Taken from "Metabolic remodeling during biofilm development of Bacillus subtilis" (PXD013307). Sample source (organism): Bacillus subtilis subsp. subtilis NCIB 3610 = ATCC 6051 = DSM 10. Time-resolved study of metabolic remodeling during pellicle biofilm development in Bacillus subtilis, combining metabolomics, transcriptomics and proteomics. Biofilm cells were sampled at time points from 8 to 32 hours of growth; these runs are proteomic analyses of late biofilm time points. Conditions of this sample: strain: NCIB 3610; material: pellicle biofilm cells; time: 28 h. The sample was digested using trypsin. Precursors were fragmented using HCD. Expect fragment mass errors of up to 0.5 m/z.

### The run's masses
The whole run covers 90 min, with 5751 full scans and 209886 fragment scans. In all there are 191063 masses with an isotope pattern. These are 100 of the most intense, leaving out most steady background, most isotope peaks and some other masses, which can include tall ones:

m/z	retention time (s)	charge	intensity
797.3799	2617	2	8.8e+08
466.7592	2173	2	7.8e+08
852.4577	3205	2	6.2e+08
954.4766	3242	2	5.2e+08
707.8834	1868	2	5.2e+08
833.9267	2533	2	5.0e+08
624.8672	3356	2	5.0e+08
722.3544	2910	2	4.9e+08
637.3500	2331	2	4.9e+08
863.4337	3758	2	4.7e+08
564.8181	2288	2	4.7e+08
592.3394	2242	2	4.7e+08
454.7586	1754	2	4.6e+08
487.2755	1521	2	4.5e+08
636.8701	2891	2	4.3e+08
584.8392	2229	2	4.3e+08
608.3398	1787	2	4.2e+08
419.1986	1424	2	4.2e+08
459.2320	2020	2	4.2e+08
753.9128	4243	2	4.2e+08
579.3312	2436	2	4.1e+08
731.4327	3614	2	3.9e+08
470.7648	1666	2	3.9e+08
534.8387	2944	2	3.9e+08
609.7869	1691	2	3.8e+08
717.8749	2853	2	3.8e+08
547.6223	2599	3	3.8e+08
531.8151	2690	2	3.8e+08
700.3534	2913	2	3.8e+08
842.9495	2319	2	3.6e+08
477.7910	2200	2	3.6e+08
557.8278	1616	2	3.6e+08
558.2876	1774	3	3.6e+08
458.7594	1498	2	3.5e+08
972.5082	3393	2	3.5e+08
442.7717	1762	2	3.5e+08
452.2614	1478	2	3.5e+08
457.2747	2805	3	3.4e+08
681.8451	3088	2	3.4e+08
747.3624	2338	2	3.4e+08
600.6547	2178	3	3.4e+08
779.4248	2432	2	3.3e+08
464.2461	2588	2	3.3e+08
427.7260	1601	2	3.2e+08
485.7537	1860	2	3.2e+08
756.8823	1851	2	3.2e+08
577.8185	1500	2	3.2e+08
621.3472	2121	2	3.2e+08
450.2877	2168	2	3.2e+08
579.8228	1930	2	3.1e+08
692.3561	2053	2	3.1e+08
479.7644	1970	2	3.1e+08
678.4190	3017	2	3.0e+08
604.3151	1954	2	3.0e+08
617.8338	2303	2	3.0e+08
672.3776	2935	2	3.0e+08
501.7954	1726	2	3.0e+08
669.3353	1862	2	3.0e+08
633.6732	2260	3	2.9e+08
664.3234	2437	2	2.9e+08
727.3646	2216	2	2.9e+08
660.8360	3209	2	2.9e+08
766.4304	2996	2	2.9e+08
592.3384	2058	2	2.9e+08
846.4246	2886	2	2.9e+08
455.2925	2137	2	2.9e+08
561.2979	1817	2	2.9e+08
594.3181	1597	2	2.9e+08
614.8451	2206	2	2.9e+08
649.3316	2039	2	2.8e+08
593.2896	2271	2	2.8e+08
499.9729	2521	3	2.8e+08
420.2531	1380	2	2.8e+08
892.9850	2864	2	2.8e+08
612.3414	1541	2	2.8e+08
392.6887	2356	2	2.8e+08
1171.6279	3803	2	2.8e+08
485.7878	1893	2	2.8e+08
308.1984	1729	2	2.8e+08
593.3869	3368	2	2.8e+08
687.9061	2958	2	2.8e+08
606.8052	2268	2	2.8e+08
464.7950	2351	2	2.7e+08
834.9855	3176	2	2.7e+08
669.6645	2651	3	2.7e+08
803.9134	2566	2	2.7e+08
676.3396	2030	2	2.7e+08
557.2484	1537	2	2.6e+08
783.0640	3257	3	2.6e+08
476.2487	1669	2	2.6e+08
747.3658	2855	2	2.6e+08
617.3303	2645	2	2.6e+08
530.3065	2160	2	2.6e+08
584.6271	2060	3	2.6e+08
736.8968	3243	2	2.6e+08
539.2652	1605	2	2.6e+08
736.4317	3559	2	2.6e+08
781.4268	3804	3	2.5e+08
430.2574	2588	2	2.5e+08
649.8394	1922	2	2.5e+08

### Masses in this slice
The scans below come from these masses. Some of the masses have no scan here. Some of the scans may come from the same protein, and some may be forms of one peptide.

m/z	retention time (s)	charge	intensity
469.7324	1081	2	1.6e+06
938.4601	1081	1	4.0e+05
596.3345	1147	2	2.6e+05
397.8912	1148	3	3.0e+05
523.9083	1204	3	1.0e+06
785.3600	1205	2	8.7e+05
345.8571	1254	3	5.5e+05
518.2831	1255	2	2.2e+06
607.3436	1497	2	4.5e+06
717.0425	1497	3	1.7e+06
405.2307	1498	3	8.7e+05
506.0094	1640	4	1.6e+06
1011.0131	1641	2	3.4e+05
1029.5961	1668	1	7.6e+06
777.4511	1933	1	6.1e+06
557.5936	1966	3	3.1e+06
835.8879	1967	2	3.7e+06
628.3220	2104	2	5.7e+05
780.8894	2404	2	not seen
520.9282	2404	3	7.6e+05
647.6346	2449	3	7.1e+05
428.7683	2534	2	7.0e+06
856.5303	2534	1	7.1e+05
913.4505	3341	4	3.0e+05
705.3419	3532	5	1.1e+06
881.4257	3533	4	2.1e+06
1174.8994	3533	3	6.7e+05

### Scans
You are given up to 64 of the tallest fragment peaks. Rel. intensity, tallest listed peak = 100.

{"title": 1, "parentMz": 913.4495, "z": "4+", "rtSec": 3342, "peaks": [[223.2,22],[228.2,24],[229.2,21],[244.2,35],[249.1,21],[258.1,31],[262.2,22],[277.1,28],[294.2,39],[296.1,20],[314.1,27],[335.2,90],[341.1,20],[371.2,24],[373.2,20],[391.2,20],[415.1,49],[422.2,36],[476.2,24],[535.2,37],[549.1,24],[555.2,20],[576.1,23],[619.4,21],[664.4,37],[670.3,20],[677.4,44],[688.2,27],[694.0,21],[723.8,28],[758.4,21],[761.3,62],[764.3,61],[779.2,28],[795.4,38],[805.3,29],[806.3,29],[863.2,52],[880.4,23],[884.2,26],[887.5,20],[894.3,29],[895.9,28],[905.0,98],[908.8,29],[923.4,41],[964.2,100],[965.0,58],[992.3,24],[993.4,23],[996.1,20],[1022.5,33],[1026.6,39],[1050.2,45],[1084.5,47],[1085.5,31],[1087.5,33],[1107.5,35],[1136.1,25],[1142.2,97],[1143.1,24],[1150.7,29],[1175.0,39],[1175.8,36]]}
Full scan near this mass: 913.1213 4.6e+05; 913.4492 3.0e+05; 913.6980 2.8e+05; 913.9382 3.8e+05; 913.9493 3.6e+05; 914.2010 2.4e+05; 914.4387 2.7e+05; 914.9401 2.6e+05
Top candidate: KVYLAADPDREGEAIAWHLAHSLDLDLNSDC[Carbamidomethyl]R (90%)
Source protein: DNA topoisomerase 1 (topA, P39814)
Peak assignments: 964.2: y25^3+; 1142.2: y30^3+; 335.2: y2; 761.3: b7; 764.3: y6; 1175.0: y31^3+; 1107.5: y9; 1087.5: y29^3+; 992.3: y8; 228.2: b2; 758.4: b14^2+ or y13^2+; 391.2: b3; 373.2: b3-H2O

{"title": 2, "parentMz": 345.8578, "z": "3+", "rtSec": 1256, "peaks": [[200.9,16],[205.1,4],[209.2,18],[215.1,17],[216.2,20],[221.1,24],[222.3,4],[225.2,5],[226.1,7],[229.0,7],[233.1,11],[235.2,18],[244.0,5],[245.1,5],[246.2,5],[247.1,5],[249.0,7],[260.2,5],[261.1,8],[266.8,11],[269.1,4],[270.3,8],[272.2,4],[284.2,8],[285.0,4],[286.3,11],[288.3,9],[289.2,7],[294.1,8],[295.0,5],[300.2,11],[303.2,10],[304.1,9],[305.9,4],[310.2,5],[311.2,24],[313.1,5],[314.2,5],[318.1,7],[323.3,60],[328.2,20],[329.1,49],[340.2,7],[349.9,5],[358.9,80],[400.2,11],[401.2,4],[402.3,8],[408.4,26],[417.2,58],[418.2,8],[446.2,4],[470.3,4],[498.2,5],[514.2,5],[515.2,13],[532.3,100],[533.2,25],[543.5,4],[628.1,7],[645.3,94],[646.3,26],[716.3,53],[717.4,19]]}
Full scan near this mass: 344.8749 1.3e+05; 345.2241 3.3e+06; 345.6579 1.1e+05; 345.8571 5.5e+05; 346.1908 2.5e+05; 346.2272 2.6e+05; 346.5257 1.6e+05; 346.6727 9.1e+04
Top candidate: GYVALDNKR (99%)
Source protein: DNA topoisomerase 1 (topA, P39814)
Peak assignments: 532.3: y4; 645.3: y5; 358.9: y6^2+; 323.3: y5^2+; 417.2: y3; 716.3: y6; 408.4: y7^2+; 646.3: y5 isotope; 533.2: y4 isotope; 221.1: b2; 717.4: y6 isotope; 209.2: y3^2+; 515.2: y4-NH3; 400.2: y3-NH3; 266.8: y4^2+; 303.2: y2; 418.2: y3 isotope

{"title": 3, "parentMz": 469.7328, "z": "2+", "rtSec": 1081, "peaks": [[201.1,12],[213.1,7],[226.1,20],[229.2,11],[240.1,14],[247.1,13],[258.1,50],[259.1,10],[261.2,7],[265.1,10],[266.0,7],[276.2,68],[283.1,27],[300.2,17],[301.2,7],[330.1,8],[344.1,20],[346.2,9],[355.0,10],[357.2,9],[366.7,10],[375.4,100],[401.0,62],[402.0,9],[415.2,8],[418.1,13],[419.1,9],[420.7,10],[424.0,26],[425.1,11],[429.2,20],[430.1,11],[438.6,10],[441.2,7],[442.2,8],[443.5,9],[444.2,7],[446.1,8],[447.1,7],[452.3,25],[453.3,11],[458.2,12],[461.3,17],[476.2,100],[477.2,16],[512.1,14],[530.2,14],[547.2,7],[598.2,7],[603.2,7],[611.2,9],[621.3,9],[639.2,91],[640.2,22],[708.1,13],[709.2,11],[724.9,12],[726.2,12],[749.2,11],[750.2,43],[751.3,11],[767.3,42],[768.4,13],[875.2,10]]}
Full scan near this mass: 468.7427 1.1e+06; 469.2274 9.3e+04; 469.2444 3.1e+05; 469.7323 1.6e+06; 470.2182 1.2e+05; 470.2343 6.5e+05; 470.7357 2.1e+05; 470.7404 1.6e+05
Top candidate: GNQYTVEK (99%)
Source protein: DNA topoisomerase 1 (topA, P39814)
Peak assignments: 375.4: y3; 476.2: y4; 639.2: y5; 276.2: y2; 258.1: y2-H2O; 767.3: y6; 283.1: b3-NH3; 640.2: y5 isotope; 300.2: b3; 477.2: y4 isotope; 768.4: y6 isotope; 621.3: y5-H2O; 357.2: y3-H2O; 446.1: b4-NH3; 441.2: y7^2+; 547.2: b5-NH3

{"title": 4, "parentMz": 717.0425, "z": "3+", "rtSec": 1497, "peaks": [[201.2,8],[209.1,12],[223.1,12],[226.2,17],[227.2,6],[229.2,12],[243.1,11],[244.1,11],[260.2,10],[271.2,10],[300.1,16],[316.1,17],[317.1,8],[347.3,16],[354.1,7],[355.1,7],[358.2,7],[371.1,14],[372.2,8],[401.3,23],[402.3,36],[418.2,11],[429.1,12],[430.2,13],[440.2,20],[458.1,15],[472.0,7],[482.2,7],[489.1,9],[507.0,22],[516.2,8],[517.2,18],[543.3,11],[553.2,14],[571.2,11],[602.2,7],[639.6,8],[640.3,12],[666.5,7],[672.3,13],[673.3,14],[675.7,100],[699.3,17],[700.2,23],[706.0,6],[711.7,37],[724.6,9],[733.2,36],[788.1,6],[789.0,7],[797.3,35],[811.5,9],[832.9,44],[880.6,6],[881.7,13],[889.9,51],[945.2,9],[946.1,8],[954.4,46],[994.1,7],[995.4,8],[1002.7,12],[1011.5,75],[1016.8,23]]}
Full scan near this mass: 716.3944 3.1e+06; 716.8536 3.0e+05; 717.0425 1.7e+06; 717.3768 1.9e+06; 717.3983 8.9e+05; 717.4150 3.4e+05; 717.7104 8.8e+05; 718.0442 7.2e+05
Top candidate: KNENAQDAHEAIRPTSVLR (99%)
Source protein: DNA topoisomerase 1 (topA, P39814)
Peak assignments: 675.7: y12^2+; 889.9: y16^2+; 954.4: y17^2+; 832.9: y15^2+; 733.2: y13^2+; 797.3: y14^2+; 507.0: y9^2+; 226.2: b2-NH3; 672.3: y6; 640.3: y11^2+; 243.1: b2; 271.2: y2-NH3; 811.5: y7-NH3; 489.1: y13^3+; 354.1: b3-H2O; 666.5: y12-H2O^2+; 880.6: y16-H2O^2+

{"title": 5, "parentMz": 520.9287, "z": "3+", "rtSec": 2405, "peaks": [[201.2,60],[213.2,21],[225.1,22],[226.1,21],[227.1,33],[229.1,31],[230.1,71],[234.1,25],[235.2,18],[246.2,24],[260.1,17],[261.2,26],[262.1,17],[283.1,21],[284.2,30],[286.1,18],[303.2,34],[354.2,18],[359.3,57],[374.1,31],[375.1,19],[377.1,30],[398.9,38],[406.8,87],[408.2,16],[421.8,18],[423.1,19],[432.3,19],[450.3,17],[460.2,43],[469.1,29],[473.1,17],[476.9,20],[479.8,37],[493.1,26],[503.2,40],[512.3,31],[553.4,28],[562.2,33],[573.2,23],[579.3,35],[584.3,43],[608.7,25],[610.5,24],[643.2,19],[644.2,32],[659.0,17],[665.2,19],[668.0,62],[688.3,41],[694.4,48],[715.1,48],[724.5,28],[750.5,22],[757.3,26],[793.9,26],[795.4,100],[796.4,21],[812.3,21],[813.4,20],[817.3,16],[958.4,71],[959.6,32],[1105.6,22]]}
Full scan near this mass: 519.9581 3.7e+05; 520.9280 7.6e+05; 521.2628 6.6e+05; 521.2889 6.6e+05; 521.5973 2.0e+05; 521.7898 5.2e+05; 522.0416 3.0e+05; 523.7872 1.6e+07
Top candidate: IIDNFYTDFEKR (99%)
Source protein: DNA topoisomerase 1 (topA, P39814)
Peak assignments: 795.4: y6; 958.4: y7; 668.0: y10^2+; 479.8: y7^2+; 579.3: y4; 303.2: y2; 227.1: b2; 959.6: y7 isotope; 553.4: y8^2+; 724.5: y11^2+; 610.5: y9^2+; 1105.6: y8; 796.4: y6 isotope; 432.3: y3; 286.1: y2-NH3

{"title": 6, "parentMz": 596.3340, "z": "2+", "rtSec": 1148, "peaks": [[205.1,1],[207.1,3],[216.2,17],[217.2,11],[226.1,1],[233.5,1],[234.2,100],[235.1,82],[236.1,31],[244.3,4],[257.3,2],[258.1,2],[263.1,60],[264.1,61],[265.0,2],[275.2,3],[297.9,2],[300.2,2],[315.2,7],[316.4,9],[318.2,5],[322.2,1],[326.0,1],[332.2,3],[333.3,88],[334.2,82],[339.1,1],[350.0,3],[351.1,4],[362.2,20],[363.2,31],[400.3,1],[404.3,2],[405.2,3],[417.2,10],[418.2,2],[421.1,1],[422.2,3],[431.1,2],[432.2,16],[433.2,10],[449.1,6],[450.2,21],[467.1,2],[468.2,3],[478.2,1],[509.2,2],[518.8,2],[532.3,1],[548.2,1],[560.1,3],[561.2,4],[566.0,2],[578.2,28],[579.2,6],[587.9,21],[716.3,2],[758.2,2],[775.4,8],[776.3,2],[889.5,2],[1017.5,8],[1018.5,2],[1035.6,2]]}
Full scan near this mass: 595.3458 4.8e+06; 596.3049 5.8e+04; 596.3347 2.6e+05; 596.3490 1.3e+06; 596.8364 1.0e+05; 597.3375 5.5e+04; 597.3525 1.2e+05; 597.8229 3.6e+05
Top candidate: RGYVALDNKR (90%)
Source protein: DNA topoisomerase 1 (topA, P39814)
Peak assignments: 417.2: y3; 1017.5: b9; 775.4: b7; 1035.6: y9; 716.3: y6; 776.3: b7 isotope; 418.2: y3 isotope

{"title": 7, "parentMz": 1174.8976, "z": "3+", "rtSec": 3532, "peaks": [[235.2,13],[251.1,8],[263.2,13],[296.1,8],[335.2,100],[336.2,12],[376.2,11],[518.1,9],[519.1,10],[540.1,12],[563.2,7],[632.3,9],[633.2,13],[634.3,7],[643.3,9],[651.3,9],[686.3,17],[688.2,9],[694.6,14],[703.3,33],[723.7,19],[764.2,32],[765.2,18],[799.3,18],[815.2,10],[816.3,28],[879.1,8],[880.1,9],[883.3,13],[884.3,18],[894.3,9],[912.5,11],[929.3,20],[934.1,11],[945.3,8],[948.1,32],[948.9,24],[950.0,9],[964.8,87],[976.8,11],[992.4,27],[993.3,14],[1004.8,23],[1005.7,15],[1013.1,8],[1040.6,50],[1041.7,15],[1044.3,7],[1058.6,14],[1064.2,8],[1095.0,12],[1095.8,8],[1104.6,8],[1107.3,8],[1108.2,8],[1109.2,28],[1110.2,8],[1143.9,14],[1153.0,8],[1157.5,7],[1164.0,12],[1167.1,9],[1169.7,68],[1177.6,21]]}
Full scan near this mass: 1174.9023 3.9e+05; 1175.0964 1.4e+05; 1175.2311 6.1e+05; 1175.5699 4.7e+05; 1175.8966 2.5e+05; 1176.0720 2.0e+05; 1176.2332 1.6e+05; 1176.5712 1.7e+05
Relative to scan 1, this peptide measures about 128.10 Da lighter. Shared peaks include that scan's y2, y6, y8 and y9. Shifted by that mass: that scan's b3 to 263.2 (b2 here).
Top candidate: VYLAADPDREGEAIAWHLAHSLDLDLNSDC[Carbamidomethyl]R (99%)
Source protein: DNA topoisomerase 1 (topA, P39814)
Peak assignments: 335.2: y2; 948.1: b17^2+; 764.2: y6; 992.4: y8; 1004.8: b18^2+; 765.2: y6 isotope; 993.3: y8 isotope; 263.2: b2; 633.2: b6 or y5-H2O; 235.2: a2; 883.3: y15^2+; 376.2: b3; 976.8: y16^2+; 519.1: y4-H2O; 651.3: y5; 518.1: b5; 1107.3: y9

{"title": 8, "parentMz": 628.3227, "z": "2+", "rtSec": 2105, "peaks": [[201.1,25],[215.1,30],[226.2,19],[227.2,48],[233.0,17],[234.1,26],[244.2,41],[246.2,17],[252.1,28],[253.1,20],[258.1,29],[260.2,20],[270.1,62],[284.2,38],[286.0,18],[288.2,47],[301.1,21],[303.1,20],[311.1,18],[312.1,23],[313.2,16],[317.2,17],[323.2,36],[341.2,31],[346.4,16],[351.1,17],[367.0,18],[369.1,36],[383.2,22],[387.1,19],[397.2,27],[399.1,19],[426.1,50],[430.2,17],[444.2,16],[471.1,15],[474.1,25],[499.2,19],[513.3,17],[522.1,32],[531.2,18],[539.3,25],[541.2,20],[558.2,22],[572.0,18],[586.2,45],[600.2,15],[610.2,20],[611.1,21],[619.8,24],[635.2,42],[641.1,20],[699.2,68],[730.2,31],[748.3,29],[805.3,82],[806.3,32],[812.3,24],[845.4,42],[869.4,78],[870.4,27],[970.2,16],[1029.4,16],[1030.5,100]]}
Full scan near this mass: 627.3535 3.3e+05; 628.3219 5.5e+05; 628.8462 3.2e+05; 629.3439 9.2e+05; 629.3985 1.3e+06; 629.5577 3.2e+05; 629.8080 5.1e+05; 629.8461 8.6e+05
Top candidate: EGTVGLITYM[Oxidation]R (99%)
Source protein: DNA topoisomerase 1 (topA, P39814)
Peak assignments: 869.4: y7; 699.2: y5; 270.1: b3-H2O; 288.2: b3; 586.2: y4; 369.1: b4-H2O; 870.4: y7 isotope; 539.3: b6-H2O; 812.3: y6; 260.2: a3; 387.1: b4; 444.2: b5

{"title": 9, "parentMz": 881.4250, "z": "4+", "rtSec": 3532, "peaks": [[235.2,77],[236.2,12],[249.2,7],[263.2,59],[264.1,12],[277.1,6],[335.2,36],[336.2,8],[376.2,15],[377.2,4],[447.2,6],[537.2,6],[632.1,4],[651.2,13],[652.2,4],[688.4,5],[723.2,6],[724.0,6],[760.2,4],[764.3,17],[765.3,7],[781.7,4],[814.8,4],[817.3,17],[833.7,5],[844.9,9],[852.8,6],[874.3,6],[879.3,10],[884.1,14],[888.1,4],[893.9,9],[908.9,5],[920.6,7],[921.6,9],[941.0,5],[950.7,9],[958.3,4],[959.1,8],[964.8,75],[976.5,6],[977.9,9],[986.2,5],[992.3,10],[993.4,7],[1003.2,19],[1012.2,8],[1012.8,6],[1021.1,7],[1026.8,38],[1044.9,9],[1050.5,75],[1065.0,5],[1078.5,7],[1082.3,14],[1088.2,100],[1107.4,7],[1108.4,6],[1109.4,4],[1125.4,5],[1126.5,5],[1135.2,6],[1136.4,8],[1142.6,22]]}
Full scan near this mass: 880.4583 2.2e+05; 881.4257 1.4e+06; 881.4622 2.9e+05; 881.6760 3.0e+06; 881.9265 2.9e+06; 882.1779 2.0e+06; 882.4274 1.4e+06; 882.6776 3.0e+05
Same neutral mass as scan 7, at another charge and at about the same time. Shared peaks include scan 7's b2, b3, y2, y5, y6, y8, y9 and y16^2+.
Top candidate: VYLAADPDREGEAIAWHLAHSLDLDLNSDC[Carbamidomethyl]R (99%)
Source protein: DNA topoisomerase 1 (topA, P39814)
Peak assignments: 235.2: a2; 263.2: b2; 335.2: y2; 817.3: a8; 764.3: y6; 376.2: b3; 651.2: y5; 879.3: y7; 992.3: y8; 1012.2: y17^2+; 1107.4: y9; 993.4: y8 isotope; 765.3: y6 isotope; 537.2: y4; 447.2: b4; 976.5: y16^2+; 377.2: b3 isotope; 652.2: y5 isotope

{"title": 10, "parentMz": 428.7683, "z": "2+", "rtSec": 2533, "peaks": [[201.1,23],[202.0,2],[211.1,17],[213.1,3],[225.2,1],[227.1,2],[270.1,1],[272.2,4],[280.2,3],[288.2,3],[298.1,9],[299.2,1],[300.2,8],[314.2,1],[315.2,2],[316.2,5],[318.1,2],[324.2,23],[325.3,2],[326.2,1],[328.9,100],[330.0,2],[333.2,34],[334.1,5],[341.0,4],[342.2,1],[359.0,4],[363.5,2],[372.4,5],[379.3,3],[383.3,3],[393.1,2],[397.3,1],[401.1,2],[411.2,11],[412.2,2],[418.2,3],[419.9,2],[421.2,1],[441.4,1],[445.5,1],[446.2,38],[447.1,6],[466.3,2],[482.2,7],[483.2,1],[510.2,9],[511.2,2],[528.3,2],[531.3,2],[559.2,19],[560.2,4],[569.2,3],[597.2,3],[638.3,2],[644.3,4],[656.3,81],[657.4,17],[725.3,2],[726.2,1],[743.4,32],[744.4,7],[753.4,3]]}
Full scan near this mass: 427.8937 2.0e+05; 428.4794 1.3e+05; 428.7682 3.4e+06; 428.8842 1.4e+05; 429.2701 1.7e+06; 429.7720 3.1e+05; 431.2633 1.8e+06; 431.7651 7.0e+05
Top candidate: ISPILWK (99%)
Source protein: DNA topoisomerase 1 (topA, P39814)
Peak assignments: 328.9: y5^2+; 656.3: y5; 446.2: y3; 333.2: y2; 743.4: y6; 201.1: b2; 559.2: y4; 657.4: y5 isotope; 411.2: b4; 298.1: b3; 744.4: y6 isotope; 447.1: y3 isotope; 316.2: y2-NH3; 560.2: y4 isotope; 315.2: y2-H2O; 412.2: b4 isotope

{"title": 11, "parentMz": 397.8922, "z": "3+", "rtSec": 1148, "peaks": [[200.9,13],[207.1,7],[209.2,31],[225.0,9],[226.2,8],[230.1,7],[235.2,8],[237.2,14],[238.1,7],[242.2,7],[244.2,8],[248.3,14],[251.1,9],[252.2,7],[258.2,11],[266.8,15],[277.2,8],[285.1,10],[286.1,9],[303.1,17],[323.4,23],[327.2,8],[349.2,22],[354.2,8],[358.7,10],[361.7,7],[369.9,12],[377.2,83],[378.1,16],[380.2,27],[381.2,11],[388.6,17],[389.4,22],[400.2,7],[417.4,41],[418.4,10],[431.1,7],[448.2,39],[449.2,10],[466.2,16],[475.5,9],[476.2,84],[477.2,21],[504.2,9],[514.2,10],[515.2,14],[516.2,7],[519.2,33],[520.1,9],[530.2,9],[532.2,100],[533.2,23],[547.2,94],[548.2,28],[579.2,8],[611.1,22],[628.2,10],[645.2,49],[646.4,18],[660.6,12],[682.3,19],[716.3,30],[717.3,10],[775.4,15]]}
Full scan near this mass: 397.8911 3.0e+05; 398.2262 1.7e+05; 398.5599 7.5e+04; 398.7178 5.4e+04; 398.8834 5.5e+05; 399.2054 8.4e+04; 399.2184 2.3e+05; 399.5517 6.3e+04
Same neutral mass as scan 6, in a different charge state and at about the same time. Shared peaks include that scan's b7, y3 and y6.
Top candidate: RGYVALDNKR (99%)
Source protein: DNA topoisomerase 1 (topA, P39814)
Peak assignments: 532.2: y4; 547.2: b5; 476.2: b4; 377.2: b3; 645.2: y5; 417.4: y3; 448.2: a4; 209.2: y3^2+; 716.3: y6; 548.2: b5 isotope; 323.4: y5^2+; 533.2: y4 isotope; 349.2: a3; 477.2: b4 isotope; 646.4: y5 isotope; 303.1: y2; 378.1: b3 isotope; 775.4: b7; 515.2: y4-NH3; 514.2: y4-H2O; 358.7: y6^2+; 418.4: y3 isotope; 717.3: y6 isotope; 285.1: y2-H2O; 400.2: y3-NH3

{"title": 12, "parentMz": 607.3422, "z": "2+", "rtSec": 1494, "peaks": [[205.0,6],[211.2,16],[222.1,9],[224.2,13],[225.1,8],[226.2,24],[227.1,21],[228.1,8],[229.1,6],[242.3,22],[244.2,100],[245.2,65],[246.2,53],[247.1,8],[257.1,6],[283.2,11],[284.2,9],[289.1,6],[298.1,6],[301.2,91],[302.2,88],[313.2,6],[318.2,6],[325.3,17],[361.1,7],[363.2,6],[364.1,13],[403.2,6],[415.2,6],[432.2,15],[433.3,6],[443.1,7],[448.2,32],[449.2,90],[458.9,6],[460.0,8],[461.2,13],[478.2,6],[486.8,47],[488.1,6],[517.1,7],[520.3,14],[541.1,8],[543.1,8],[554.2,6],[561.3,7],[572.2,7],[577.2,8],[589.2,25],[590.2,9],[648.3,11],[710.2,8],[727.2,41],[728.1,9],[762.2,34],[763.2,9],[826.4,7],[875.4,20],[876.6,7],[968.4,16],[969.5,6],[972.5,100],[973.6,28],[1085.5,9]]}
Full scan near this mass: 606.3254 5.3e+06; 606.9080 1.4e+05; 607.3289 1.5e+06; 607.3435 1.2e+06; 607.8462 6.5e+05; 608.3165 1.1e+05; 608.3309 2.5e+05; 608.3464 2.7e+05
Top candidate: KLPLNSEADVK (99%)
Source protein: DNA topoisomerase 1 (topA, P39814)
Peak assignments: 972.5: y9; 486.8: y9^2+; 762.2: y7; 973.6: y9 isotope; 242.3: b2; 875.4: y8; 968.4: b9; 432.2: y4; 224.2: b2-H2O; 648.3: y6; 1085.5: y10; 763.2: y7 isotope; 361.1: y3; 876.6: y8 isotope; 561.3: y5; 969.5: b9 isotope; 433.3: y4 isotope; 415.2: y4-NH3

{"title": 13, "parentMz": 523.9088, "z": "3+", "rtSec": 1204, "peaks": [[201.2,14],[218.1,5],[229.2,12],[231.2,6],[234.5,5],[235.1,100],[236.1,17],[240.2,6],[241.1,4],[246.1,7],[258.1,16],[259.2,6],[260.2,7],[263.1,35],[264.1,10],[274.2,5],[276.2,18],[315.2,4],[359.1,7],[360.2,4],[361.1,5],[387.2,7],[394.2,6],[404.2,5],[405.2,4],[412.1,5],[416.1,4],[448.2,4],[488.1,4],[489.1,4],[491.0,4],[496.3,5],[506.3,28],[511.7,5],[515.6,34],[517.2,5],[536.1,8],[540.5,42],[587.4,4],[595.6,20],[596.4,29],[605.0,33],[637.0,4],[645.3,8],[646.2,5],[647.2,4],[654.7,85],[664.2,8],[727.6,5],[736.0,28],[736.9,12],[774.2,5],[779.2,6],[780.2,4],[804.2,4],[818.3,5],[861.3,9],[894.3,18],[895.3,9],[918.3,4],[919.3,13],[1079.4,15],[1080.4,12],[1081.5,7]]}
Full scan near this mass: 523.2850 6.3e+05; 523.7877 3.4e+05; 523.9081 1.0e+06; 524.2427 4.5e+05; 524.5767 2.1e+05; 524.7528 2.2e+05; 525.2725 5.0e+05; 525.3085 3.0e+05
Top candidate: VYVEGKDDQMEEK (99%)
Source protein: DNA topoisomerase 1 (topA, P39814)
Peak assignments: 235.1: a2; 654.7: y11^2+; 540.5: y9^2+; 263.1: b2; 605.0: y10^2+; 736.0: y12^2+; 595.6: y10-H2O^2+; 276.2: y2; 894.3: y7; 258.1: y2-H2O; 1079.4: y9; 1080.4: y9 isotope; 895.3: y7 isotope; 645.3: y11-H2O^2+; 664.2: y5; 511.7: y8^2+

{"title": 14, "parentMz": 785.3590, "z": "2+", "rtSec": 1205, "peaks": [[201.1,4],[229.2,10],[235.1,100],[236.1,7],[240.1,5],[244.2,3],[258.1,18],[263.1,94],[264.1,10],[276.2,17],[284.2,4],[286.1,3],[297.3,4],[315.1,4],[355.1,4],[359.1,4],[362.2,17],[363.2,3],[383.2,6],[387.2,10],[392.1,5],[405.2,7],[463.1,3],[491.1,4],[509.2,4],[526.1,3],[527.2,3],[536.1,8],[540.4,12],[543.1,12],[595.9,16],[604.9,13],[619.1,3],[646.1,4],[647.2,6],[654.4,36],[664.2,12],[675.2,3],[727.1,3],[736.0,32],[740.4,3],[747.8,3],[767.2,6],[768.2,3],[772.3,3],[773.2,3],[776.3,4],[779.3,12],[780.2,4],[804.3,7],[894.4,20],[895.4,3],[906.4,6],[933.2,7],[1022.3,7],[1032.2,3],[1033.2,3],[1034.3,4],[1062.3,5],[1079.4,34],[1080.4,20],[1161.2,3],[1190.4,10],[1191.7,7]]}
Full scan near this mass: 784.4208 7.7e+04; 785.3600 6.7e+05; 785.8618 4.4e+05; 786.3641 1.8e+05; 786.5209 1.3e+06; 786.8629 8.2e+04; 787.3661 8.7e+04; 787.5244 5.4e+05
Same neutral mass as scan 13, at another charge and at about the same time. Recurring here: scan 13's y2, y5, y7, y9, y9^2+, y10^2+, y11^2+ and y12^2+.
Top candidate: VYVEGKDDQMEEK (99%)
Source protein: DNA topoisomerase 1 (topA, P39814)
Peak assignments: 235.1: a2; 263.1: b2; 654.4: y11^2+; 1079.4: y9; 736.0: y12^2+; 1080.4: y9 isotope; 894.4: y7; 258.1: y2-H2O; 362.2: b3; 276.2: y2; 595.9: y10-H2O^2+; 604.9: y10^2+; 540.4: y9^2+; 664.2: y5; 779.3: y6; 1190.4: y10-H2O; 387.2: y3-H2O; 536.1: y4; 1022.3: y8; 405.2: y3; 906.4: b8; 647.2: y5-NH3; 780.2: y6 isotope; 895.4: y7 isotope; 463.1: a4; 363.2: b3 isotope

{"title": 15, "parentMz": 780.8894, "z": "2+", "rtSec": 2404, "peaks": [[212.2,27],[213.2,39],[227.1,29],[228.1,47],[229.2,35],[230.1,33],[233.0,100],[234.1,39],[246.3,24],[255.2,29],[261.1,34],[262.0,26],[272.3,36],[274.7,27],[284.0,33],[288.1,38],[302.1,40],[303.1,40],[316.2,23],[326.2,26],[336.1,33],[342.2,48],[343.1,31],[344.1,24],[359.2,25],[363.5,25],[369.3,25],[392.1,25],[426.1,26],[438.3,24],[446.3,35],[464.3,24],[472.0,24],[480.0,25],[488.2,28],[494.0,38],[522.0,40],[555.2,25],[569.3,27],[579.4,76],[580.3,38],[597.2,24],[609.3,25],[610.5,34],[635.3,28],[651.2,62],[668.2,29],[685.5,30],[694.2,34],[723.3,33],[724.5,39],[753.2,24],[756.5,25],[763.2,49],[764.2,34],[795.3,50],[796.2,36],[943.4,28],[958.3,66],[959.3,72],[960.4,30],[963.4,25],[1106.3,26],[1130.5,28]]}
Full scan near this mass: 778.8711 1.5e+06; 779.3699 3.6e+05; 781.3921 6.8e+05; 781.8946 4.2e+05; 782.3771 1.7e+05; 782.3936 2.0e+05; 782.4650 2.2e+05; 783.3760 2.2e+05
Same neutral mass as scan 5, in a different charge state and at about the same time. Recurring here: that scan's b2, y2, y4, y6, y7, y7^2+, y9^2+ and y11^2+.
Top candidate: IIDNFYTDFEKR (99%)
Source protein: DNA topoisomerase 1 (topA, P39814)
Peak assignments: 579.4: y4; 958.3: y7; 795.3: y6; 342.2: b3; 303.1: y2; 724.5: y11^2+; 580.3: y4 isotope; 694.2: y5; 610.5: y9^2+; 227.1: b2; 480.0: y7^2+; 438.3: b4-H2O

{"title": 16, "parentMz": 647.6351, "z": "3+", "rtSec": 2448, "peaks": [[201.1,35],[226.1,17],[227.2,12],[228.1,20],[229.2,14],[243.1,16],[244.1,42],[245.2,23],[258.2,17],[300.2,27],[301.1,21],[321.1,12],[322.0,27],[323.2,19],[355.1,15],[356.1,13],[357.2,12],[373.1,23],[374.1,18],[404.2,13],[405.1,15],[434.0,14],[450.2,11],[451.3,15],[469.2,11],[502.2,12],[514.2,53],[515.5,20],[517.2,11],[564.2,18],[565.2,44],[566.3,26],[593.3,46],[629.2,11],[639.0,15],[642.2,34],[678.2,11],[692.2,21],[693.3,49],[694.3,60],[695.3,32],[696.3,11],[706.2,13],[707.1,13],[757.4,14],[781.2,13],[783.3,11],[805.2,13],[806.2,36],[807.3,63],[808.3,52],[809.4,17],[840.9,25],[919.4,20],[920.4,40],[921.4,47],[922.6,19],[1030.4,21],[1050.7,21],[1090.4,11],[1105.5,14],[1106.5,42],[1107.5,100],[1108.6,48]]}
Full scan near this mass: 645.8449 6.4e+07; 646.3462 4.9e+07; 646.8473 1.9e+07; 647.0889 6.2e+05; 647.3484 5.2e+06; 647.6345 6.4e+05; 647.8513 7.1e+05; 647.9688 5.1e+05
Top candidate: YPDC[Carbamidomethyl]EFVSWDKPIER (99%)
Source protein: DNA topoisomerase 1 (topA, P39814)
Peak assignments: 514.2: y4; 565.2: y9^2+; 840.9: y13^2+; 1030.4: y8; 243.1: b2-H2O; 639.0: y10^2+; 757.4: y6; 783.3: y12^2+

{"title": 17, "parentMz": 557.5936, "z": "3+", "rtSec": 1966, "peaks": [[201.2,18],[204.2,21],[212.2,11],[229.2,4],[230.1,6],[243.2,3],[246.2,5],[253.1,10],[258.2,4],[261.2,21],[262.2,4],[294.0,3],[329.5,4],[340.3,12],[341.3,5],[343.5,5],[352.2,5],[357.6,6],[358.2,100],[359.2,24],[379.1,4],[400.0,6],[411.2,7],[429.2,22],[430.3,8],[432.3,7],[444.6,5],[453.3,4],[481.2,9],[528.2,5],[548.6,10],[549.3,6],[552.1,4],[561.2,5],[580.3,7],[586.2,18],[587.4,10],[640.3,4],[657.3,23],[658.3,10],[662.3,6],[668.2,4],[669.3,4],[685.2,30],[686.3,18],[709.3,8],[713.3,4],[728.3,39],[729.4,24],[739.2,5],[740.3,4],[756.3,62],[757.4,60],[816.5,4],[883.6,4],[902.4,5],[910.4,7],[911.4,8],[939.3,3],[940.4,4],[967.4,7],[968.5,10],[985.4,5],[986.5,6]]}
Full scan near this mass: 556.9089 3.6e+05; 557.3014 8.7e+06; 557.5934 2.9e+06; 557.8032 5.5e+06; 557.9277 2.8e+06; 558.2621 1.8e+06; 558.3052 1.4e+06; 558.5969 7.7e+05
Top candidate: DLDHVEEGNTEWVK (90%)
Source protein: DNA topoisomerase 1 (topA, P39814)
Peak assignments: 201.2: a2; 481.2: b4; 709.3: b6; 432.3: y3; 580.3: b5; 662.3: y5; 561.2: y4; 246.2: y2

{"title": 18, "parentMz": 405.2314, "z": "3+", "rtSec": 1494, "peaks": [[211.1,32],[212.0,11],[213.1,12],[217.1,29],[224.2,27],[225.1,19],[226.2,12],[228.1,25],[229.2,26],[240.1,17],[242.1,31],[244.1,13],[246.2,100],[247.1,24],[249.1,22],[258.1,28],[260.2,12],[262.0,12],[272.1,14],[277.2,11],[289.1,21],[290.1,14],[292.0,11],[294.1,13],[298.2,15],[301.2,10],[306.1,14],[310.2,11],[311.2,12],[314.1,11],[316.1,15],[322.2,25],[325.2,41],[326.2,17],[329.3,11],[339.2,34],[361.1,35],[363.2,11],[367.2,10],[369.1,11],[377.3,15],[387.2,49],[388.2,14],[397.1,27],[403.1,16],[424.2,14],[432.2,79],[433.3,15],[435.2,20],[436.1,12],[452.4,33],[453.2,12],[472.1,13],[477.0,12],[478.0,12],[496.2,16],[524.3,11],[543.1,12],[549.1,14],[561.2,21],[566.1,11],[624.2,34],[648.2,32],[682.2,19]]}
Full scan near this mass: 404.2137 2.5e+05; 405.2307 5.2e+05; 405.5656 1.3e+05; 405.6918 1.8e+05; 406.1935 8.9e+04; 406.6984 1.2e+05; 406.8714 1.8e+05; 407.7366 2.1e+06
Same neutral mass as scan 12, at another charge and at about the same time. The peaks in common include scan 12's b2, y3, y4, y5 and y6.
Top candidate: KLPLNSEADVK (99%)
Source protein: DNA topoisomerase 1 (topA, P39814)
Peak assignments: 246.2: y2; 432.2: y4; 361.1: y3; 339.2: b3; 452.4: b4; 648.2: y6; 242.1: b2; 224.2: b2-H2O; 228.1: y2-H2O; 322.2: b3-NH3; 561.2: y5; 433.3: y4 isotope; 453.2: b4 isotope; 311.2: a3

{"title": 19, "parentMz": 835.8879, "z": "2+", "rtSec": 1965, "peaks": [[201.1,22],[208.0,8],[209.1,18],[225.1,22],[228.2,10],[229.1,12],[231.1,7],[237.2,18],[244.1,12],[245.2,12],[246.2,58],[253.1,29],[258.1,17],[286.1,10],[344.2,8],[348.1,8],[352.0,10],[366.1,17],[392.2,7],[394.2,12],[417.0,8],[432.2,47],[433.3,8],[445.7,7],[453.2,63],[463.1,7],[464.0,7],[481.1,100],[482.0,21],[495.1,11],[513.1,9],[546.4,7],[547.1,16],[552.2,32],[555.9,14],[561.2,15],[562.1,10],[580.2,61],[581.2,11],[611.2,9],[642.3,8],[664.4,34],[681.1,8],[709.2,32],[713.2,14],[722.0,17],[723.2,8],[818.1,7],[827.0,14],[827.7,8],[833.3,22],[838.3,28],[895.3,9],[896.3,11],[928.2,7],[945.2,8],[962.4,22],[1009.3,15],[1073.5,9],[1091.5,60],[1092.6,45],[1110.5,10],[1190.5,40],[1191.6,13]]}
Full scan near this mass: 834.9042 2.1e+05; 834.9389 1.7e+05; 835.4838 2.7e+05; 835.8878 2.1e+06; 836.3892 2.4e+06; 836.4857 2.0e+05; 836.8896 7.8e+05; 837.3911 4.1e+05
Same neutral mass as scan 17, at another charge and at about the same time. Shared peaks include scan 17's b4, b5, b6, y2, y3 and y4.
Top candidate: DLDHVEEGNTEWVK (99%)
Source protein: DNA topoisomerase 1 (topA, P39814)
Peak assignments: 481.1: b4; 453.2: a4; 580.2: b5; 1091.5: y9; 246.2: y2; 432.2: y3; 1092.6: y9 isotope; 1190.5: y10; 664.4: y11^2+; 709.2: b6; 552.2: a5; 838.3: b7; 201.1: a2; 962.4: y8; 833.3: y7; 482.0: b4 isotope; 722.0: y12^2+; 561.2: y4; 1009.3: b9; 827.0: parent-H2O^2+; 555.9: b10^2+; 1191.6: y10 isotope; 229.1: b2 or y2-NH3; 581.2: b5 isotope; 1110.5: b10; 895.3: b8; 344.2: b3; 433.3: y3 isotope; 945.2: y8-NH3; 464.0: b4-NH3; 546.4: y9^2+; 463.1: b4-H2O

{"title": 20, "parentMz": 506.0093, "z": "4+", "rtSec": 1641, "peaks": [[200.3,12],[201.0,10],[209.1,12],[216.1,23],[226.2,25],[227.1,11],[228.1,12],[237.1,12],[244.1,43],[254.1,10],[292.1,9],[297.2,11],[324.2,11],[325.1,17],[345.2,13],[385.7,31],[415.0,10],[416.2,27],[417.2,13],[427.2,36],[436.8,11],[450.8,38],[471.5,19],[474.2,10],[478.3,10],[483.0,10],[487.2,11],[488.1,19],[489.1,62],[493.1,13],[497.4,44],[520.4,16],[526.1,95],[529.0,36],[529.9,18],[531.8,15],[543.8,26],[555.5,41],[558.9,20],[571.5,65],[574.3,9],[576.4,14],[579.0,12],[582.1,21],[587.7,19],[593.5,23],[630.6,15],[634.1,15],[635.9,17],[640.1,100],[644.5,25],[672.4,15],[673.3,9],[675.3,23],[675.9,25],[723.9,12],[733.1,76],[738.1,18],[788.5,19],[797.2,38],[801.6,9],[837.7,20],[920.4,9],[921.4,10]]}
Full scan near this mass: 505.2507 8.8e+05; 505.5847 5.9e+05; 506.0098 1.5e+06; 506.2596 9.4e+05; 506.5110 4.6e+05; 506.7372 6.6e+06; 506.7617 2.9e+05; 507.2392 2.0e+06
Compared with scan 4, the neutral mass is about 128.10 Da lighter. Recurring here: scan 4's y11^2+, y13^2+, y13^3+ and y14^2+.
Top candidate: NENAQDAHEAIRPTSVLR (99%)
Source protein: DNA topoisomerase 1 (topA, P39814)
Peak assignments: 640.1: y11^2+; 733.1: y13^2+; 571.5: y10^2+; 489.1: y13^3+; 244.1: b2; 555.5: y15^3+; 797.2: y14^2+; 450.8: y12^3+ or b12^3+; 427.2: y11^3+; 226.2: b2-H2O; 216.1: a2; 675.3: b12^2+ or y12^2+; 471.5: y8^2+; 531.8: y14^3+ or b10-H2O^2+; 672.4: y6 or b6; 723.9: b13^2+ or y13-H2O^2+; 415.0: y7^2+; 474.2: y4

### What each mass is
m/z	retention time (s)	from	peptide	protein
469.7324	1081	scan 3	GNQYTVEK	topA
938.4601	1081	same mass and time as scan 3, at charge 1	GNQYTVEK	topA
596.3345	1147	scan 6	RGYVALDNKR	topA
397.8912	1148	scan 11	RGYVALDNKR	topA
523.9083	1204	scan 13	VYVEGKDDQMEEK	topA
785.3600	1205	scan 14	VYVEGKDDQMEEK	topA
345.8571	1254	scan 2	GYVALDNKR	topA
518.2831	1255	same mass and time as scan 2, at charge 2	GYVALDNKR	topA
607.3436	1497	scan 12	KLPLNSEADVK	topA
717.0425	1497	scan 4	KNENAQDAHEAIRPTSVLR	topA
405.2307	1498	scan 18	KLPLNSEADVK	topA
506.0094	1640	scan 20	NENAQDAHEAIRPTSVLR	topA
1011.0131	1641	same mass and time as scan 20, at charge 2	NENAQDAHEAIRPTSVLR	topA
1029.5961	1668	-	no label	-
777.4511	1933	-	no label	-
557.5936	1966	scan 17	DLDHVEEGNTEWVK	topA
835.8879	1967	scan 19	DLDHVEEGNTEWVK	topA
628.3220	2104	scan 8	EGTVGLITYM[Oxidation]R	topA
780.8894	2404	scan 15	IIDNFYTDFEKR	topA
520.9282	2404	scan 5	IIDNFYTDFEKR	topA
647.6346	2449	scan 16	YPDC[Carbamidomethyl]EFVSWDKPIER	topA
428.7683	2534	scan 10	ISPILWK	topA
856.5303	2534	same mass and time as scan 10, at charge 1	ISPILWK	topA
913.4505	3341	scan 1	KVYLAADPDREGEAIAWHLAHSLDLDLNSDC[Carbamidomethyl]R	topA
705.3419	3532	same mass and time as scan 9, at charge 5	VYLAADPDREGEAIAWHLAHSLDLDLNSDC[Carbamidomethyl]R	topA
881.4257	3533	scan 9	VYLAADPDREGEAIAWHLAHSLDLDLNSDC[Carbamidomethyl]R	topA
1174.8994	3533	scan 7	VYLAADPDREGEAIAWHLAHSLDLDLNSDC[Carbamidomethyl]R	topA

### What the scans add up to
- Scans 1, 2, 3, 4, 5, 6, 7, 8, 9, 10, 11, 12, 13, 14, 15, 16, 17, 18, 19 and 20: 14 peptides of DNA topoisomerase 1 (topA, P39814). These scans cover residues 76-107, 150-156, 215-225, 233-240, 290-300, 336-354, 417-429, 490-499, 532-557 and 644-658 of its 691 residues.